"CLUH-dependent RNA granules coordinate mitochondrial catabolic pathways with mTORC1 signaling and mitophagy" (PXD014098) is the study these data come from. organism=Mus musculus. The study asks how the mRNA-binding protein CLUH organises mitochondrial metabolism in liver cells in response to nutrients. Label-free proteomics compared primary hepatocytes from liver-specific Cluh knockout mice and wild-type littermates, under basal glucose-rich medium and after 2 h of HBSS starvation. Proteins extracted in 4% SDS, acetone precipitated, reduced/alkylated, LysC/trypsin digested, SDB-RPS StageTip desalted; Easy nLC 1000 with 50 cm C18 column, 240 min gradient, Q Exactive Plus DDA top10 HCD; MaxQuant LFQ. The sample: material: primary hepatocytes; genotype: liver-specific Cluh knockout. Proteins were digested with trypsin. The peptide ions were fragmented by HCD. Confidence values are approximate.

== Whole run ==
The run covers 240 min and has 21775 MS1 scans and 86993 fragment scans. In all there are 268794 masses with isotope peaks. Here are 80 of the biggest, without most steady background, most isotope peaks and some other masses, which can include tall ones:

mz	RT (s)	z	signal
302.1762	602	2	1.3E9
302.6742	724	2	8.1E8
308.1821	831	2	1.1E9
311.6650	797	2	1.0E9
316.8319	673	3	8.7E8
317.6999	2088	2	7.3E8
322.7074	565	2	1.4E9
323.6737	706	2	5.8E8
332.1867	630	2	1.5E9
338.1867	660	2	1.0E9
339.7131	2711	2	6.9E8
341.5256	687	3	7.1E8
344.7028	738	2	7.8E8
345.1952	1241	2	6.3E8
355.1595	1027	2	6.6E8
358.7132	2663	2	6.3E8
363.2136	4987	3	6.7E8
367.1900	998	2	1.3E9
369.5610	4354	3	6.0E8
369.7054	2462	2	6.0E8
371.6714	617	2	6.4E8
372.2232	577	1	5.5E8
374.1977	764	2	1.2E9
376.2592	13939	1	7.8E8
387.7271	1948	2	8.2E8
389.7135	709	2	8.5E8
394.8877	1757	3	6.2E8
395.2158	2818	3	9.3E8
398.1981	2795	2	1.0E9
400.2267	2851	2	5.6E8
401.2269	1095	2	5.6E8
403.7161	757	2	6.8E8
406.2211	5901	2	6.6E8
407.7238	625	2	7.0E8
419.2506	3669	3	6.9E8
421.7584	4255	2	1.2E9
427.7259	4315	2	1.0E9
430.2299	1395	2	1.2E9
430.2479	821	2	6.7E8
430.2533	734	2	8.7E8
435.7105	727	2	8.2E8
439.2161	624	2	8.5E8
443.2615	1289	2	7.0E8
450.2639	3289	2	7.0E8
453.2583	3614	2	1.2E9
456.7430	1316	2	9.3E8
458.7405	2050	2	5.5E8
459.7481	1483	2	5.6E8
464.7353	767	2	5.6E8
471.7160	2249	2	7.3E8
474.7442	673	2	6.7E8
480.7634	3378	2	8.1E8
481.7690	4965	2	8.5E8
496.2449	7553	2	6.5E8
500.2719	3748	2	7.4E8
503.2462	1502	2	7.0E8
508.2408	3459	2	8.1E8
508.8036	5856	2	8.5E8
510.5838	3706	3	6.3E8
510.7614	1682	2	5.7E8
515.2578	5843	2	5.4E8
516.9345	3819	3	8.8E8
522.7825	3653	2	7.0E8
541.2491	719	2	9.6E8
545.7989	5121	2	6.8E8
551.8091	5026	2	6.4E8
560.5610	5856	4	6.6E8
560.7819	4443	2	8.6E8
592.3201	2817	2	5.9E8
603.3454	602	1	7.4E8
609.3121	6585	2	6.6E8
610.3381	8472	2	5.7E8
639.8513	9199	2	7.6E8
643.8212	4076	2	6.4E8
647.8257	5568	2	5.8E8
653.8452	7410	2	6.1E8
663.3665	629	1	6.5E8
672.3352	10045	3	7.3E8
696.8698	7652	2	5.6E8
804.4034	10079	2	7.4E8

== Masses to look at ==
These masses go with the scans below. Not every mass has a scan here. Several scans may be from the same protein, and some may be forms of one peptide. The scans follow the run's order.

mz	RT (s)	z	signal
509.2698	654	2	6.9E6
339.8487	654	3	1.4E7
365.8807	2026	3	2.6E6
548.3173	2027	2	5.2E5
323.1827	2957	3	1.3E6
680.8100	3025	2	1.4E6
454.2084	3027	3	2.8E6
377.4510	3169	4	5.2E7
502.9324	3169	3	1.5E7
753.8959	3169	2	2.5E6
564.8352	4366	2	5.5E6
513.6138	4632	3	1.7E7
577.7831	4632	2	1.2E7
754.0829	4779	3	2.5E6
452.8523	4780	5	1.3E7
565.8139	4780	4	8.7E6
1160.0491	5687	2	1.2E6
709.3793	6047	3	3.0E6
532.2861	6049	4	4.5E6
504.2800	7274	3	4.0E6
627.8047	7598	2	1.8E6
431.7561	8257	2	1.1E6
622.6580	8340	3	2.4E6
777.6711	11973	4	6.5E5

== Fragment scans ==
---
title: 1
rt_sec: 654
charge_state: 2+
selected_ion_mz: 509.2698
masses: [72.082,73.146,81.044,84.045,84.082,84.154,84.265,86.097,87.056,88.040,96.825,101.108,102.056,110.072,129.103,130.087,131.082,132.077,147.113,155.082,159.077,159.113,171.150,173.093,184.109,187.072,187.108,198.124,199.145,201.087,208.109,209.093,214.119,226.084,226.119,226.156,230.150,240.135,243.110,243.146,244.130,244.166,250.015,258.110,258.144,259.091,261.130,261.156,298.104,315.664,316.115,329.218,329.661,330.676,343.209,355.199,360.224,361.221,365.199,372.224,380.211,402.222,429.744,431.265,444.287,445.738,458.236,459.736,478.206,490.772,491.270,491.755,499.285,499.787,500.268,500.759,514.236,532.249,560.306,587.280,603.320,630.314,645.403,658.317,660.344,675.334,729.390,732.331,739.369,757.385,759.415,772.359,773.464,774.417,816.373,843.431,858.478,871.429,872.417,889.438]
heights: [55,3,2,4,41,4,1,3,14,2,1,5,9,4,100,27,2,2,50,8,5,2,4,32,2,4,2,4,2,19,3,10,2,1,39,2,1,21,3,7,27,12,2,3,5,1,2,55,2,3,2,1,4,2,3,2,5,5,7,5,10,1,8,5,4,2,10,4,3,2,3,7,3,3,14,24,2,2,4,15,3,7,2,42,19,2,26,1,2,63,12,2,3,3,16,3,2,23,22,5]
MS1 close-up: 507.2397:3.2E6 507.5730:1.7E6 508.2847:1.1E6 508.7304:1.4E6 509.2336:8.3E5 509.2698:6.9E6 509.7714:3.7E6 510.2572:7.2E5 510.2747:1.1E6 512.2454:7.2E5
Hits:
  VSRDEAVNK, probability 99%
Assigned peaks:
ion	m/z
y1-18	129.103
b7	757.385
y2	261.156
imm V	72.082
y1	147.113
b6	658.317
imm K-17	84.082
internal EA-28	173.093
y1-17	130.087
y2-17	244.130
a7	729.390
precursor-17^2	500.759
b8	871.429
internal EA	201.087
b5	587.280
precursor-18^2	500.268
imm N	87.056
b4	458.236
imm E	102.056
y2-18	243.146
y3	360.224
y4	431.265
imm K	101.108
y8^2	459.736
imm E-18	84.045
y5	560.306
b6^2	329.661
b3	343.209
a8	843.431
internal DEA	316.115
imm D	88.040
y6	675.334
b7-18	739.369
internal VN	214.119
a2	159.113
internal DEA-18	298.104
b2	187.108

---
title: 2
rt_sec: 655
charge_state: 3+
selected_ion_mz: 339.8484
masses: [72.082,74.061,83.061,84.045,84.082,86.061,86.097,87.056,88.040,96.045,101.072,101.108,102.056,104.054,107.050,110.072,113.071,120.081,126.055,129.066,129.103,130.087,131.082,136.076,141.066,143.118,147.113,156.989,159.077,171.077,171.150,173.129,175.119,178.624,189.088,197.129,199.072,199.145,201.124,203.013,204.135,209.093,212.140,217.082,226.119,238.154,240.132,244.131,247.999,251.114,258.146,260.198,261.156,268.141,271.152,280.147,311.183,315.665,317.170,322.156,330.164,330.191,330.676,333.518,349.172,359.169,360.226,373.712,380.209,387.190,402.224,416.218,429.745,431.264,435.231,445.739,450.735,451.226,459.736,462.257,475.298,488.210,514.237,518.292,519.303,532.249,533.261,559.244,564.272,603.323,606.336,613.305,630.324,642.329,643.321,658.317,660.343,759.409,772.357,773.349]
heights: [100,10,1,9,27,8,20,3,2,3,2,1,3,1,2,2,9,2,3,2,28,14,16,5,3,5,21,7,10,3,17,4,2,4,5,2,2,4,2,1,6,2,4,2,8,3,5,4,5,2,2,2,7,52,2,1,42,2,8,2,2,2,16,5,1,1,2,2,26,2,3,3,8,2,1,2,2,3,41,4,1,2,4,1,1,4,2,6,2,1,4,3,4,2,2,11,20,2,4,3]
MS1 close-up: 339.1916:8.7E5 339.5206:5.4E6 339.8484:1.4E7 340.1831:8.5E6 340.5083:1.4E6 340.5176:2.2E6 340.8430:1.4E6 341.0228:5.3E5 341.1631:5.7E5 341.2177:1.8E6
Same neutral mass as scan 1, in a different charge state and at about the same time. The peaks in common include scan 1's b6, y1, y2, y3, y4 and y8^2.
Hits:
  VSRDEAVNK, probability 99%
Assigned peaks:
ion	m/z
imm V	72.082
y8^2	459.736
y1-18	129.103
imm K-17	84.082
y1	147.113
y2^2	131.082
y1-17	130.087
b6	658.317
y1^2	74.061
imm E-18	84.045
y2	261.156
y2-17	244.131
a6	630.324
imm E	102.056
imm N	87.056
y7^2	416.218
y8-17^2	451.226
y8-18^2	450.735
imm D	88.040
internal SRDE	488.210
y4	431.264
y3	360.226
internal SRD	359.169
imm K	101.108

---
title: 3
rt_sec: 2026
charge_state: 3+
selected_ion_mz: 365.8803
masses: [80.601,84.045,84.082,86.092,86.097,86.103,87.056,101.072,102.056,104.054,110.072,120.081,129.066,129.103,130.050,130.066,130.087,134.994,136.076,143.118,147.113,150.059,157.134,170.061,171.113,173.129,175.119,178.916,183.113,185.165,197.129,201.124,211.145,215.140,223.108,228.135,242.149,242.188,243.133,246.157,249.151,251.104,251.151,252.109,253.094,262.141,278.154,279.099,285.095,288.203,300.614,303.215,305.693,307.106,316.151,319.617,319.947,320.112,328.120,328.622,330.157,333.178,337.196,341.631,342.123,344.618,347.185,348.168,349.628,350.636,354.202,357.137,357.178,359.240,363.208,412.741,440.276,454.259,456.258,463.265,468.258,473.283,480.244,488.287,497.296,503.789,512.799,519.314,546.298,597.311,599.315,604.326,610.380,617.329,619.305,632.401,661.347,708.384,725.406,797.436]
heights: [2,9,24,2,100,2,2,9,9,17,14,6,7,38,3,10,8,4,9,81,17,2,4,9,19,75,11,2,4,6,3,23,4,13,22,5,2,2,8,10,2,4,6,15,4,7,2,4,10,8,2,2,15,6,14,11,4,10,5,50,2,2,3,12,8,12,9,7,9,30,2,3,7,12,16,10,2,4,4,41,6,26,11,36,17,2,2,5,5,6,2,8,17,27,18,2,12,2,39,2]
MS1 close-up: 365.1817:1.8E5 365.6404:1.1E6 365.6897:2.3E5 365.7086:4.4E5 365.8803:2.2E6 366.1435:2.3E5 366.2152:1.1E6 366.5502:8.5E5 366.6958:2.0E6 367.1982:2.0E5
Hits:
  AVTVDLGHRK, probability 99%
Assigned peaks:
ion	m/z
imm L/I	86.097
a2	143.118
y8^2	463.265
y6	725.406
y1-18	129.103
imm K-17	84.082
b2	171.113
y5	610.380
y4	497.296
y1	147.113
y6^2	363.208
y5^2	305.693
internal TVD	316.151
imm H	110.072
y7^2	412.741
y1-17	130.087
y8-18^2	454.259
y3	440.276
y9-18^2	503.789
y6-17	708.384
y9^2	512.799
y4^2	249.151
y6-18^2	354.202
y2	303.215
Likely also present: AGMNIAR, charge 2, m/z 366.69; its peaks: b2 129.066, y1 175.119, y2 246.157, y3 359.240, y4 473.283, y5 604.326, y6 661.347

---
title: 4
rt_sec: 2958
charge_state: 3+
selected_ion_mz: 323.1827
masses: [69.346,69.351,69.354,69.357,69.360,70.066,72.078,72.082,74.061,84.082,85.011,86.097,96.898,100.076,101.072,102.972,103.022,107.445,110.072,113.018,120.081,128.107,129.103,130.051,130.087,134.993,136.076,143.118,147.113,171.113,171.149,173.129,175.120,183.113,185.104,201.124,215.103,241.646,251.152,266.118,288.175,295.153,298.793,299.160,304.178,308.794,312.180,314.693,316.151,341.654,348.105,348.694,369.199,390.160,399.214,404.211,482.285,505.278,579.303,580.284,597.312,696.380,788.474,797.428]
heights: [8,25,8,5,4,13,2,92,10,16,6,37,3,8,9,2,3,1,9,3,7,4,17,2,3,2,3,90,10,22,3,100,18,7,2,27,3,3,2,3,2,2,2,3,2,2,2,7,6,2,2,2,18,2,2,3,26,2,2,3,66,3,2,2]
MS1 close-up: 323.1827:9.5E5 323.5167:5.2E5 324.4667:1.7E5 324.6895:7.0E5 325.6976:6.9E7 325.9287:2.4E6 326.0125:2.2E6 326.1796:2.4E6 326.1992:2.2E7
Relative to scan 3, the neutral mass is about 128.09 Da lighter. Shared peaks include that scan's b2. Shifted by that mass, divided by the ion's charge: that scan's y2 to 175.120 (y1 here), y3 to 312.180 (y2 here), y4 to 369.199 (y3 here), y4^2 to 185.104 (y3^2 here), y5 to 482.285 (y4 here).
Hits:
  AVTVDLGHR, probability 99%
Assigned peaks:
ion	m/z
internal VT-28	173.129
imm V	72.082
a2	143.118
y5	597.312
imm L/I	86.097
internal VT	201.124
y4	482.285
b2	171.113
y1	175.120
y3	369.199
imm T	74.061
imm H	110.072
internal VT-18	183.113
internal TVD	316.151
y5^2	299.160
y5-17	580.284
y4^2	241.646
internal VD	215.103
y6	696.380
y3^2	185.104
y7^2	399.214
y2	312.180
y6^2	348.694
y7	797.428
y2-17	295.153
y5-18	579.303

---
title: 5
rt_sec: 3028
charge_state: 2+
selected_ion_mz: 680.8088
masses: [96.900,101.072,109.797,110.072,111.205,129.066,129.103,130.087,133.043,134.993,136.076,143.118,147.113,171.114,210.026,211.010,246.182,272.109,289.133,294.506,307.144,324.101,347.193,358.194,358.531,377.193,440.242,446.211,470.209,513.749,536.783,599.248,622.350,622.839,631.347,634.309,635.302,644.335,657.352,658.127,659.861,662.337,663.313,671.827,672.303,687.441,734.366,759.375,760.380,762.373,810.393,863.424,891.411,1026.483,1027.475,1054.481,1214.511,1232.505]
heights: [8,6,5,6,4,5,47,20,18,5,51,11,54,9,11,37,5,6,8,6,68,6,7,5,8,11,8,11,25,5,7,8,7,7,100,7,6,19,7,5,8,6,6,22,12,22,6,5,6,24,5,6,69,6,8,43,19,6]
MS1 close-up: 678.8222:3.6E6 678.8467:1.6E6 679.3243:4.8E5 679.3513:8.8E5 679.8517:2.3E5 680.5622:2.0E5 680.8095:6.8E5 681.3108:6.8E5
Hits:
  YGRAWQEYC[Carbamidomethyl]K, probability 99%
Assigned peaks:
ion	m/z
b7	891.411
y2	307.144
y1	147.113
imm Y	136.076
y1-18	129.103
b8	1054.481
y3	470.209
b6	762.373
y1-17	130.087
b9	1214.511
imm C(cam)	133.043
precursor-17^2	672.303
b3	377.193
b7^2	446.211
y2-18	289.133
y4	599.248
b5	634.309
a7	863.424
a8	1026.483
internal YC[Carbamidomethyl]	324.101
imm Q	101.072

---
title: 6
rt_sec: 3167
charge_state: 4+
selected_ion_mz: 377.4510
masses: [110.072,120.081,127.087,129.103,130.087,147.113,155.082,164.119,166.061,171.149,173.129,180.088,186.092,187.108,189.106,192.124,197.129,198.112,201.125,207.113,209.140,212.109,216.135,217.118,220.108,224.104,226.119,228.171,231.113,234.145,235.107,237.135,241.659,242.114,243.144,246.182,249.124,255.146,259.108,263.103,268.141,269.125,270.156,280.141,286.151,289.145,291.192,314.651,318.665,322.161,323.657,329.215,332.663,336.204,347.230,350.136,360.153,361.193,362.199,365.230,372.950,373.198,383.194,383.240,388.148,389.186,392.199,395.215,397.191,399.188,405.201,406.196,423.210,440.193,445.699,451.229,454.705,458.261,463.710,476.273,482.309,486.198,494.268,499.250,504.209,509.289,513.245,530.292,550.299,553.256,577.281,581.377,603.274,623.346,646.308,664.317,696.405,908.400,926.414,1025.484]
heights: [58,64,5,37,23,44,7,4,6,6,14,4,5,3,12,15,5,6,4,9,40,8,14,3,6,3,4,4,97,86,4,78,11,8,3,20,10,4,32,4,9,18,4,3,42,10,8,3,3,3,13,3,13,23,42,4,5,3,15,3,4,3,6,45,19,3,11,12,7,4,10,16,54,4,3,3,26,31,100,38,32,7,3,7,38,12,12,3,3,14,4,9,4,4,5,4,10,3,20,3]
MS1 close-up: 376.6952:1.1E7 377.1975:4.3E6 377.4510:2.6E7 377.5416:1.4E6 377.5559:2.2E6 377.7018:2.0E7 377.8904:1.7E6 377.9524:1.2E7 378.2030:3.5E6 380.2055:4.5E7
Hits:
  ERHPGSFDVVHVK, probability 99%
Assigned peaks:
ion	m/z
b8^2	463.710
internal VH	237.135
imm F	120.081
imm H	110.072
b3	423.210
y3	383.240
y1	147.113
b2	286.151
internal VH-28	209.140
internal PGSFD	504.209
y1-18	129.103
y4	482.309
b8-18^2	454.705
y1-17	130.087
internal VVH	336.204
b8	926.414
y2	246.182
b2-17	269.125
b7^2	406.196
y3^2	192.124
y10^3	362.199
b6^2	332.663
b6-18^2	323.657
b9^2	513.245
a3	395.215
y4^2	241.659
b3-18	405.201
y6	696.405
b5^2	289.145
b2-18	268.141
y5	581.377
internal SF-28	207.113
y5^2	291.192
b3^2	212.109
internal PGS	242.114
b7-18^2	397.191
internal PG	155.082
b6-18	646.308
internal PG-28	127.087
internal SF	235.107
internal FD	263.103
precursor-18^4	372.950
y2-18	228.171
internal SFD	350.136
b6	664.317
b5	577.281
internal PGSFDV	603.274
internal DVVH	451.229
internal PGS-18	224.104
b9	1025.484
y9^2	494.268
b5-18^2	280.141
precursor-17^4	373.198
internal PGSF	389.186
y3-18	365.230
b8-18	908.400

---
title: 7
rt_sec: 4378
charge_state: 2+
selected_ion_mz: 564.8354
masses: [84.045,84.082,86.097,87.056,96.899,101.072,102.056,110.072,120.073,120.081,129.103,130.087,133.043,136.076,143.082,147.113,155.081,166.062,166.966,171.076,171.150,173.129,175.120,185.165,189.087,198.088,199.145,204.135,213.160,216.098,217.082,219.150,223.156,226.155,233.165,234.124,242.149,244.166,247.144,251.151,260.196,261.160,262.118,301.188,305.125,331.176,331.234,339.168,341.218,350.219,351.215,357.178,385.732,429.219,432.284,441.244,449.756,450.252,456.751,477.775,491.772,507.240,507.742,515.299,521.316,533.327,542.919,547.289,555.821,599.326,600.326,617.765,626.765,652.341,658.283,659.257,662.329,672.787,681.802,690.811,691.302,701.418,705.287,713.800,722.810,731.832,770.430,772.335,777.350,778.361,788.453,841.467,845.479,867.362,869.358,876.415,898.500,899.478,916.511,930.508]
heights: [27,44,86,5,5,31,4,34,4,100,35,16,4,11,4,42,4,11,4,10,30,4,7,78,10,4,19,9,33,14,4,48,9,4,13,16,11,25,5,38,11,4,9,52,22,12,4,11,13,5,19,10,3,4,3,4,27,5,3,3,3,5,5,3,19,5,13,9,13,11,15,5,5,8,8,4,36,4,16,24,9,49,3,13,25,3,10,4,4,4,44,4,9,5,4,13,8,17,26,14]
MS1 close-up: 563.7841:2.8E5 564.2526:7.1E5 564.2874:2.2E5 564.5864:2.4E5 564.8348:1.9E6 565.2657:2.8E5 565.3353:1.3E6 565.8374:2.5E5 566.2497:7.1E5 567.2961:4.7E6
Hits:
  VLQSPATTALK, probability 99%
Assigned peaks:
ion	m/z
imm L/I	86.097
a2	185.165
y7	701.418
y8	788.453
imm K-17	84.082
y1	147.113
y1-18	129.103
b2	213.160
imm Q	101.072
y9-18^2	449.756
imm Q-17	84.045
y9	916.511
y7^2	351.215
y9-17	899.478
y1-17	130.087
b3	341.218
precursor-18^2	555.821
y2	260.196
internal SPAT	357.178
y8-18	770.430
y9-18	898.500
y9-17^2	450.252
y5	533.327
y3	331.234
y10^2	515.299
y4	432.284
Likely also present: LHVDPENFR, charge 2, m/z 563.79; its peaks: y1 175.120, b2 251.151, b3 350.219, y5 662.329, y6 777.350, y7 876.415

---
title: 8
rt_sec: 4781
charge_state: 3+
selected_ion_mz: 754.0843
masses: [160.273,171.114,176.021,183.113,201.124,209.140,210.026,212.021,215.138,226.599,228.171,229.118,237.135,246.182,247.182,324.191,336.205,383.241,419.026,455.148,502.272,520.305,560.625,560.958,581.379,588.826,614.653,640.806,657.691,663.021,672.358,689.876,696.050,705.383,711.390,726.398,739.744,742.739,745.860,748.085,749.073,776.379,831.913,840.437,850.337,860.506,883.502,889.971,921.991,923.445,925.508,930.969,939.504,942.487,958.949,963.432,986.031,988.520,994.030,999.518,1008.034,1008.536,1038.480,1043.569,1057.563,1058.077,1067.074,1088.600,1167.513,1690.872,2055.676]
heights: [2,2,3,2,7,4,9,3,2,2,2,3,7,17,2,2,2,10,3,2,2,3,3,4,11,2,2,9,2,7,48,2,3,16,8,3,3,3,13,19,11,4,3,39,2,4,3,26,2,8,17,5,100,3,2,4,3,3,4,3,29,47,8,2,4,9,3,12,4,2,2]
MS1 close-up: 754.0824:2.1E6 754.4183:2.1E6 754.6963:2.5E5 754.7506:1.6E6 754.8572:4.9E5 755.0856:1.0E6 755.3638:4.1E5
Compared with scan 6, this peptide measures about 753.46 Da heavier. The peaks in common include that scan's y2, y3 and y5. Moved by the same mass, divided by the ion's charge: scan 6's b8^2 to 840.437 (b15^2 here), b9^2 to 889.971 (b16^2 here).
Hits:
  IGVITNRERHPGSFDVVHVK, probability 90%
Assigned peaks:
ion	m/z
b17^2	939.504
b18^2 iso1	1008.536
b15^2	840.437
b18^2	1008.034
b16^2	889.971
precursor-18^3	748.085
y2	246.182
y5	581.379
y3	383.241
internal VH	237.135
internal VH-28	209.140
b19^2	1057.563
b9^2	520.305
b8	883.502
b18-17^2	999.518
b2	171.114
internal VVH	336.205
y2-18	228.171
internal IT	215.138

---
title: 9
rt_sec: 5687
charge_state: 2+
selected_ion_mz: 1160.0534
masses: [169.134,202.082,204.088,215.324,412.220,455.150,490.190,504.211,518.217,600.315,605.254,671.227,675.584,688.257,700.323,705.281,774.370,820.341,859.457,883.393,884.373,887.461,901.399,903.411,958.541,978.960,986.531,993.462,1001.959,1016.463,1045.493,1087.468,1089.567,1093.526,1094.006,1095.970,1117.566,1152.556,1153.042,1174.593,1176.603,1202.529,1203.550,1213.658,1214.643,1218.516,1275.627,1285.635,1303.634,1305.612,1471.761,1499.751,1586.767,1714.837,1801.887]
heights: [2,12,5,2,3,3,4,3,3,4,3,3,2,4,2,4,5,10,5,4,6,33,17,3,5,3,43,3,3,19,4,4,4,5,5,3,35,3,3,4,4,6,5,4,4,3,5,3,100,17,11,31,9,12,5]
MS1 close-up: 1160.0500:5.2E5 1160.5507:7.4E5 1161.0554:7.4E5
Hits:
  TLNDRSSIVMGEPVSQSSNSNP, probability 99%
Assigned peaks:
ion	m/z
b12	1303.634
b9	986.531
b10	1117.566
b8	887.461
b14	1499.751
y10	1016.463
y9-18	901.399
b16	1714.837
internal SN	202.082
a14	1471.761
y8	820.341
b15	1586.767
y12	1202.529
b7	774.370
a8	859.457
b17	1801.887
b21-17^2	1094.006
a12	1275.627
b21-18^2	1093.526
b5	600.315
b20^2	1045.493
a10	1089.567
b11	1174.593
b19-17^2	993.462
b19^2	1001.959
internal PVSQ	412.220
b12-18	1285.635
y5	518.217
y6	605.254

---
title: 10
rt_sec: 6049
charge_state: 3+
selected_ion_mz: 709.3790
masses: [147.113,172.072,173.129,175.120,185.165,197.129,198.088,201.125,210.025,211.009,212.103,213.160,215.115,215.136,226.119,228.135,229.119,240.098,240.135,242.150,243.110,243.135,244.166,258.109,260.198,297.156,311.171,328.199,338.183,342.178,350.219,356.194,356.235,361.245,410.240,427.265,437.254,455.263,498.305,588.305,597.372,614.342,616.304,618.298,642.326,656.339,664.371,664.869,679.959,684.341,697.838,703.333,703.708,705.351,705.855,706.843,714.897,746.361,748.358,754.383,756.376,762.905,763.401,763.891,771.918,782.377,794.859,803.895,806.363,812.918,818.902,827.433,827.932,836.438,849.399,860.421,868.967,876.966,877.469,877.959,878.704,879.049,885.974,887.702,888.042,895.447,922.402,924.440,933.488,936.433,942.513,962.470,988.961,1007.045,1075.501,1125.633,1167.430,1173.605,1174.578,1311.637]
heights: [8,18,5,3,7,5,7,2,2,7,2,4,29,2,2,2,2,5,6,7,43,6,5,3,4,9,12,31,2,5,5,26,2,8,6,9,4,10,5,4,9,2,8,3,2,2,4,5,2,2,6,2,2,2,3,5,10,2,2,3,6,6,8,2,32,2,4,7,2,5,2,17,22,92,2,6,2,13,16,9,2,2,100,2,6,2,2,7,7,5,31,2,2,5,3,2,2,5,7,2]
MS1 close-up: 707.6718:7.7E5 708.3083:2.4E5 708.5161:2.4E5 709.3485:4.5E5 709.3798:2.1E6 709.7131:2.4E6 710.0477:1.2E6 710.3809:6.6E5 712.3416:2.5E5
Hits:
  GGGALVENTTTGLSRDVHTLK, probability 99%
Assigned peaks:
ion	m/z
y16^2	885.974
y15^2	836.438
b4	243.110
y14^2	771.918
y17^2	942.513
a5	328.199
a4	215.115
b5	356.194
y15-17^2	827.932
b3	172.072
y15-18^2	827.433
y16-18^2 iso1	877.469
y16-18^2	876.966
y13^2	714.897
b6	455.263
a6	427.265
y5	597.372
y3	361.245
y1	147.113
y14-17^2	763.401
internal LV-28	185.165
internal GAL	242.150
y14-18^2	762.905
b16-18^2	756.376
y4	498.305
y12^2 iso1	664.869
internal LS-28	173.129
y12^2	664.371
internal LV	213.160
b6-18	437.254
y2	260.198
internal VE	229.119
precursor-17^3	703.708
y10	1125.633
internal LS	201.125
b5-18	338.183
b9-17	782.377

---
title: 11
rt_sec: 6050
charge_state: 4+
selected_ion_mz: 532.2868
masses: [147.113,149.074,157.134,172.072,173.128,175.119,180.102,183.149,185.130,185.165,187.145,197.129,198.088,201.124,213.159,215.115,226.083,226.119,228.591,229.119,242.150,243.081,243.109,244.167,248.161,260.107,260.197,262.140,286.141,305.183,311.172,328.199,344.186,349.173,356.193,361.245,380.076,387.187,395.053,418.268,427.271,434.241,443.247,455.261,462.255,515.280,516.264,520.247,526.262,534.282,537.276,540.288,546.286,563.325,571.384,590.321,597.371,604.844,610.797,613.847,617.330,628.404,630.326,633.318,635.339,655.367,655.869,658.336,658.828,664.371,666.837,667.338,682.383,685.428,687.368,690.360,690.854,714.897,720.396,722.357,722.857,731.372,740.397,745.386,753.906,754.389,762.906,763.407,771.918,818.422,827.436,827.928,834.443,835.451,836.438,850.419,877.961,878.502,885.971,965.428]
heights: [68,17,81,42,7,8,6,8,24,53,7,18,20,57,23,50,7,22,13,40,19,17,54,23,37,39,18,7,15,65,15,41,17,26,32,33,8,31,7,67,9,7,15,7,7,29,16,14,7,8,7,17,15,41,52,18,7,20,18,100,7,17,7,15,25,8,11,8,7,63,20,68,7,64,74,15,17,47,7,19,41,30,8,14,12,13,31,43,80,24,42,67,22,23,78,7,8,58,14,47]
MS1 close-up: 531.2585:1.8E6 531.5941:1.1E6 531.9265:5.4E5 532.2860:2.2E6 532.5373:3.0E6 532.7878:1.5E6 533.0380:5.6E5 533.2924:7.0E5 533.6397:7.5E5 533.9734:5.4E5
Same neutral mass as scan 10, at another charge and at about the same time. The peaks in common include that scan's y2, y3, y5, y12^2, y13^2, y14^2, y15^2 and y16^2.
Hits:
  GGGALVENTTTGLSRDVHTLK, probability 99%
Assigned peaks:
ion	m/z
y11^2	613.847
y14^2	771.918
y15^2	836.438
y1	147.113
y15-17^2	827.928
y12^2	664.371
b4	243.109
a4	215.115
y13^2	714.897
y14-17^2	763.407
b3	172.072
y15-18^2	827.436
a5	328.199
y10^2	563.325
y3	361.245
b5	356.193
y14-18^2	762.906
y11-18^2	604.844
internal GAL	242.150
y2	260.197
y12^3	443.247
y16^2	885.971
y12-18^2 iso1	655.869
y12-18^2	655.367
y5	597.371
b6	455.261

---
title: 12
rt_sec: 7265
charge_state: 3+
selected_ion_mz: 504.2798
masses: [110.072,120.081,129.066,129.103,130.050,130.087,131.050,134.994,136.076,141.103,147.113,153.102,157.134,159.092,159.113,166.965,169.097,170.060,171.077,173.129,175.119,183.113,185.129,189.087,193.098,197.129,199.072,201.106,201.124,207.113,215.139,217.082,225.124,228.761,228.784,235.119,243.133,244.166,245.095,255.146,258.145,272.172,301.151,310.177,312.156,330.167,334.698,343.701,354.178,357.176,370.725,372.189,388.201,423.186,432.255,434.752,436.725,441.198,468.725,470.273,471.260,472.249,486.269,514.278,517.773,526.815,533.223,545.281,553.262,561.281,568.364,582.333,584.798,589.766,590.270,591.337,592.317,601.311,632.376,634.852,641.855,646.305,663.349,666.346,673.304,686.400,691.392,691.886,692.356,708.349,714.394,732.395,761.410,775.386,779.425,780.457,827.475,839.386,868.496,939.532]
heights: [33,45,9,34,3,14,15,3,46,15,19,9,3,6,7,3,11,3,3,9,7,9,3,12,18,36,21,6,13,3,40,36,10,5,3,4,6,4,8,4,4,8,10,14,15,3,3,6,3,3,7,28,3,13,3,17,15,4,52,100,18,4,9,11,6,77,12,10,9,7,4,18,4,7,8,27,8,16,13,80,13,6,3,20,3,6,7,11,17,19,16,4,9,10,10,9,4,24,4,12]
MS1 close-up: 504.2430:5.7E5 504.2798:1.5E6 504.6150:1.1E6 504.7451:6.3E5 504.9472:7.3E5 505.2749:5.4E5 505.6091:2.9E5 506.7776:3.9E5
Hits:
  EVFRSIILNEYK, probability 90%
Assigned peaks:
ion	m/z
imm Y	136.076
imm F	120.081
y1-18	129.103
y5	666.346
y1	147.113
b6-18	714.394
b5-18	601.311
y2	310.177
y1-17	130.087
y10^2	641.855
a2	201.124
b4-18	514.278
y6	779.425
y4	553.262
y6-18	761.410
b10-18^2	592.317
y11^2	691.392
b6	732.395
b7-18	827.475

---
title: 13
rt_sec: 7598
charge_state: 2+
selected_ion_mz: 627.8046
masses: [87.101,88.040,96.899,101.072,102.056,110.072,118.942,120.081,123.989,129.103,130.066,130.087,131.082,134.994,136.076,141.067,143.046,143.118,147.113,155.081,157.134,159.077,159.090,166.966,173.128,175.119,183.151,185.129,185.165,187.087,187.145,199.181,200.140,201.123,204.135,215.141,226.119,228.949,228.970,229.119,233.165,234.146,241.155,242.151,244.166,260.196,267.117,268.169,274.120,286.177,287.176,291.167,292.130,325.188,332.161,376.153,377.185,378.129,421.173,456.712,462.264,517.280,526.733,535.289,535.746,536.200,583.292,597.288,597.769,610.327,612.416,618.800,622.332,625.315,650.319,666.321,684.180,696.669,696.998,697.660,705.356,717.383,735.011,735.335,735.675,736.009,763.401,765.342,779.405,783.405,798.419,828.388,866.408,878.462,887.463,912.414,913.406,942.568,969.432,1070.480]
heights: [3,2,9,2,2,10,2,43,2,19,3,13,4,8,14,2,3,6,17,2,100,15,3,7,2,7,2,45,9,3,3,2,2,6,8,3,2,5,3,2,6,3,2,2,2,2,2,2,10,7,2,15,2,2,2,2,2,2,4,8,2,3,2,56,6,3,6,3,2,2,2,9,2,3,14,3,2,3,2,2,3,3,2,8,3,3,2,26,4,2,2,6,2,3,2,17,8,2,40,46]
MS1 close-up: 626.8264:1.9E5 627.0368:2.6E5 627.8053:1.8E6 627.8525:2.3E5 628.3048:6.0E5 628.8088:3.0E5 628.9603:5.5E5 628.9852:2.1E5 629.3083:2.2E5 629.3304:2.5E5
Hits:
  AITGFDDPFSGK, probability 99%
Assigned peaks:
ion	m/z
a2	157.134
y5	535.289
y10	1070.480
b2	185.129
imm F	120.081
y9	969.432
y7	765.342
y1-18	129.103
y1	147.113
y8	912.414
internal TG	159.077
y3	291.167
y6	650.319
y1-17	130.087
internal FSG-18	274.120
precursor-18^2	618.800
y8^2	456.712
y2	204.135
b3	286.177
y10^2	535.746
internal TGFD	421.173
internal TG-28	131.082
internal IT	215.141
y5-18	517.280
internal IT-28	187.145
internal FSG	292.130
y10-18^2	526.733
internal TG-18	141.067
b4-18	325.188
imm D	88.040
b3-18	268.169
internal PFS	332.161
internal FDD	378.129

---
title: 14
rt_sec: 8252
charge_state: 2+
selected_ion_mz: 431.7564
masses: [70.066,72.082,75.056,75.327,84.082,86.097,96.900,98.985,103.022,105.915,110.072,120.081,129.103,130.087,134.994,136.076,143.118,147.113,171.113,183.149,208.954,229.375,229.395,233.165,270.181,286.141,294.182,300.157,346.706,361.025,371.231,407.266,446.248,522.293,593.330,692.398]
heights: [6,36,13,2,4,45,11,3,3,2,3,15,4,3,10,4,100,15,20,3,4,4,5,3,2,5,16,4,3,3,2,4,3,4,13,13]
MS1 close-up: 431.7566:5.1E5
Hits:
  GLVGIEFK, probability 50%
  another sequence or form, probability 50%
Assigned peaks:
ion	m/z
a2	143.118
imm L/I	86.097
imm V	72.082
b2	171.113
y2	294.182
y1	147.113
imm F	120.081
y6	692.398
y5	593.330
y1-18	129.103
internal GIE	300.157
imm K-17	84.082
y1-17	130.087
y6^2	346.706
b3	270.181

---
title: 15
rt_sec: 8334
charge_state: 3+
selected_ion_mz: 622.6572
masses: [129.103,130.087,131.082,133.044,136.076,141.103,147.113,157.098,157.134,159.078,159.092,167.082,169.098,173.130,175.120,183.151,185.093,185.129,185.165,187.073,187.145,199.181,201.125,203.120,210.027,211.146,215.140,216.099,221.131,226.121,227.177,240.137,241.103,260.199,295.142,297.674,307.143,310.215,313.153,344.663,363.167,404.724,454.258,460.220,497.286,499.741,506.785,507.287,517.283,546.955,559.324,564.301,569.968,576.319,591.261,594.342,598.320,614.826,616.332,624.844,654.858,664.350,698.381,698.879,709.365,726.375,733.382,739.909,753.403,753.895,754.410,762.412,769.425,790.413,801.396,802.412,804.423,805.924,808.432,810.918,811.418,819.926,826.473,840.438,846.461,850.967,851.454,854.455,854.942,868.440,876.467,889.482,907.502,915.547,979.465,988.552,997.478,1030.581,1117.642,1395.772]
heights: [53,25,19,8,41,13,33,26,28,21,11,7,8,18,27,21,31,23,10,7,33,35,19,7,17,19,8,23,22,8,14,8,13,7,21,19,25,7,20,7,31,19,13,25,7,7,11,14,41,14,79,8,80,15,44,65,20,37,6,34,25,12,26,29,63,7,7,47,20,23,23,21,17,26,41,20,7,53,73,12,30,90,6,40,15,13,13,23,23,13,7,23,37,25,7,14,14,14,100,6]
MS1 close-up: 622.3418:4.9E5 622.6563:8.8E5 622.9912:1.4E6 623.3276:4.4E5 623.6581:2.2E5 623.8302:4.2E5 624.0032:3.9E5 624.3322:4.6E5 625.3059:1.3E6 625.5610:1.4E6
Hits:
  ASPSQFMPLVVDYRQK, probability 99%
Assigned peaks:
ion	m/z
y9	1117.642
y14^3	569.968
y9^2	559.324
y6	808.432
y4	594.342
y5	709.365
y13^2	805.924
y1-18	129.103
internal PSQFM	591.261
imm Y	136.076
y7	907.502
y10^2	624.844
y1	147.113
internal SQF	363.167
y11^2 iso1	698.879
y11^2	698.381
y6-18	790.413
internal PSQF	460.220
y1-17	130.087
y14^2	854.455
y7-18	889.482
y12-17^2	753.895
b2	159.078
internal PSQ-18	295.142
y12^2	762.412
y12-18^2	753.403
internal PSQ	313.153
a2	131.082
y4^2	297.674
y6^2	404.724
y7^2	454.258
internal PLV	310.215
y10-17^2	616.332
y11	1395.772

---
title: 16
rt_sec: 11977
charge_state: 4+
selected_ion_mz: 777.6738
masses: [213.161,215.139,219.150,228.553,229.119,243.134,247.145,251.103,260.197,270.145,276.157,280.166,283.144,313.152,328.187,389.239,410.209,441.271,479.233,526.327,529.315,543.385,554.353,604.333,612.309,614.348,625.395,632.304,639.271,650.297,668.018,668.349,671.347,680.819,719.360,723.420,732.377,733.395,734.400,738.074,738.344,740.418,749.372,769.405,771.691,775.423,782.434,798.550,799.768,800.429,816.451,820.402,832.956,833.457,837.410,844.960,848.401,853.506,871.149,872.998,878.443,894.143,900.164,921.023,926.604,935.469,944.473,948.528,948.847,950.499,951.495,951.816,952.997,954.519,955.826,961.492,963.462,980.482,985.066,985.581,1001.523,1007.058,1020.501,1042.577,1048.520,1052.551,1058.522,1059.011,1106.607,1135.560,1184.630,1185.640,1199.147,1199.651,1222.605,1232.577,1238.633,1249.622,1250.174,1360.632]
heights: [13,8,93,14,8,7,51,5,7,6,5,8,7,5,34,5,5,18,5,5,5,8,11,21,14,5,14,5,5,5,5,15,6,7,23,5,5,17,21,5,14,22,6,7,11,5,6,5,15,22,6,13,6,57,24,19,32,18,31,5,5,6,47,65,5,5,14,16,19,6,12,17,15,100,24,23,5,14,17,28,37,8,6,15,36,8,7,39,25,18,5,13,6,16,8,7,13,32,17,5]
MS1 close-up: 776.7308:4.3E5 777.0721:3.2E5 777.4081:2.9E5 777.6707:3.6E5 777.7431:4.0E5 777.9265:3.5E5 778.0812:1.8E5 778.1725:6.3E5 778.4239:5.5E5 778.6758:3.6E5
Hits:
  VFYSITGQGADKPPVGVFIIERETGWLK, probability 90%
Assigned peaks:
ion	m/z
y26^3	954.519
a2	219.150
y16^2	921.023
y23^3	833.457
b2	247.145
y25^3	900.164
y8-17	1001.523
b12-18	1249.622
y24^3	871.149
y20^2	1106.607
y5	604.333
y17^2	985.066
y6	733.395
y22^2 iso1	1199.651
y22^3	799.768
y18^2	1042.577
internal IT	215.139
internal IE	243.134
y2	260.197
y22^2	1199.147
b4-18	479.233
y16^3	614.348
b9-18	935.469
internal YS	251.103
y20^3	738.074
b3	410.209
b8-18	878.443
Likely also present: VVELLADIVQNSSLEDSQIEK, charge 3, m/z 777.08; its peaks: y2 276.157, b3 328.187, y3 389.239, b4 441.271, b5 554.353, b6 625.395, y6 719.360, b7 740.418, y7 848.401, b8 853.506, y8 961.492, y9 1048.520

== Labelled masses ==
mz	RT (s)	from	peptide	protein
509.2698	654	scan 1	VSRDEAVNK	Pnpt1
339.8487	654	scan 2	VSRDEAVNK	Pnpt1
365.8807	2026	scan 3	AVTVDLGHRK	Pnpt1
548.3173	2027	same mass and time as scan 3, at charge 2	AVTVDLGHRK	Pnpt1
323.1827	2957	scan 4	AVTVDLGHR	Pnpt1
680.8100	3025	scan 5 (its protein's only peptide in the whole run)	YGRAWQEYC[Carbamidomethyl]K	Tm7sf2 (rests on one peptide)
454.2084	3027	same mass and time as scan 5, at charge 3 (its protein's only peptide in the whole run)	YGRAWQEYC[Carbamidomethyl]K	Tm7sf2 (rests on one peptide)
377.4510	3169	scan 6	ERHPGSFDVVHVK	Rps4x
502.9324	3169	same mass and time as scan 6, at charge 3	ERHPGSFDVVHVK	Rps4x
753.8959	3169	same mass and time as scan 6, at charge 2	ERHPGSFDVVHVK	Rps4x
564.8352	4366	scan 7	VLQSPATTALK	Pnpt1
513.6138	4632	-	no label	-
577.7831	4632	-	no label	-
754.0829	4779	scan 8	IGVITNRERHPGSFDVVHVK	Rps4x
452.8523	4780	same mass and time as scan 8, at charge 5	IGVITNRERHPGSFDVVHVK	Rps4x
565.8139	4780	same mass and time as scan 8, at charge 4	IGVITNRERHPGSFDVVHVK	Rps4x
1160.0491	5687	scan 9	TLNDRSSIVMGEPVSQSSNSNP	Pnpt1
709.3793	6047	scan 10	GGGALVENTTTGLSRDVHTLK	Pter
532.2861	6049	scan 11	GGGALVENTTTGLSRDVHTLK	Pter
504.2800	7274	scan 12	EVFRSIILNEYK	Pnpt1
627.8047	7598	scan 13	AITGFDDPFSGK	Dsp
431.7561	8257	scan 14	GLVGIEFK (uncertain)	Dsp, if the peptide is right
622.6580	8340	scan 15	ASPSQFMPLVVDYRQK	Pnpt1
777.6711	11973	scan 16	VFYSITGQGADKPPVGVFIIERETGWLK	Cdh1

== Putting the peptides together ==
- Scans 1, 2, 3, 4, 7, 9, 12 and 15: 7 peptides of Polyribonucleotide nucleotidyltransferase 1, mitochondrial (Pnpt1, Q8K1R3). These scans cover residues 46-55, 90-105, 307-315, 346-357 and 751-783 of its 783 residues.
- Scans 6 and 8: 2 peptides of Small ribosomal subunit protein eS4 (Rps4x, P62702). These scans cover residues 192-211 of its 263 residues.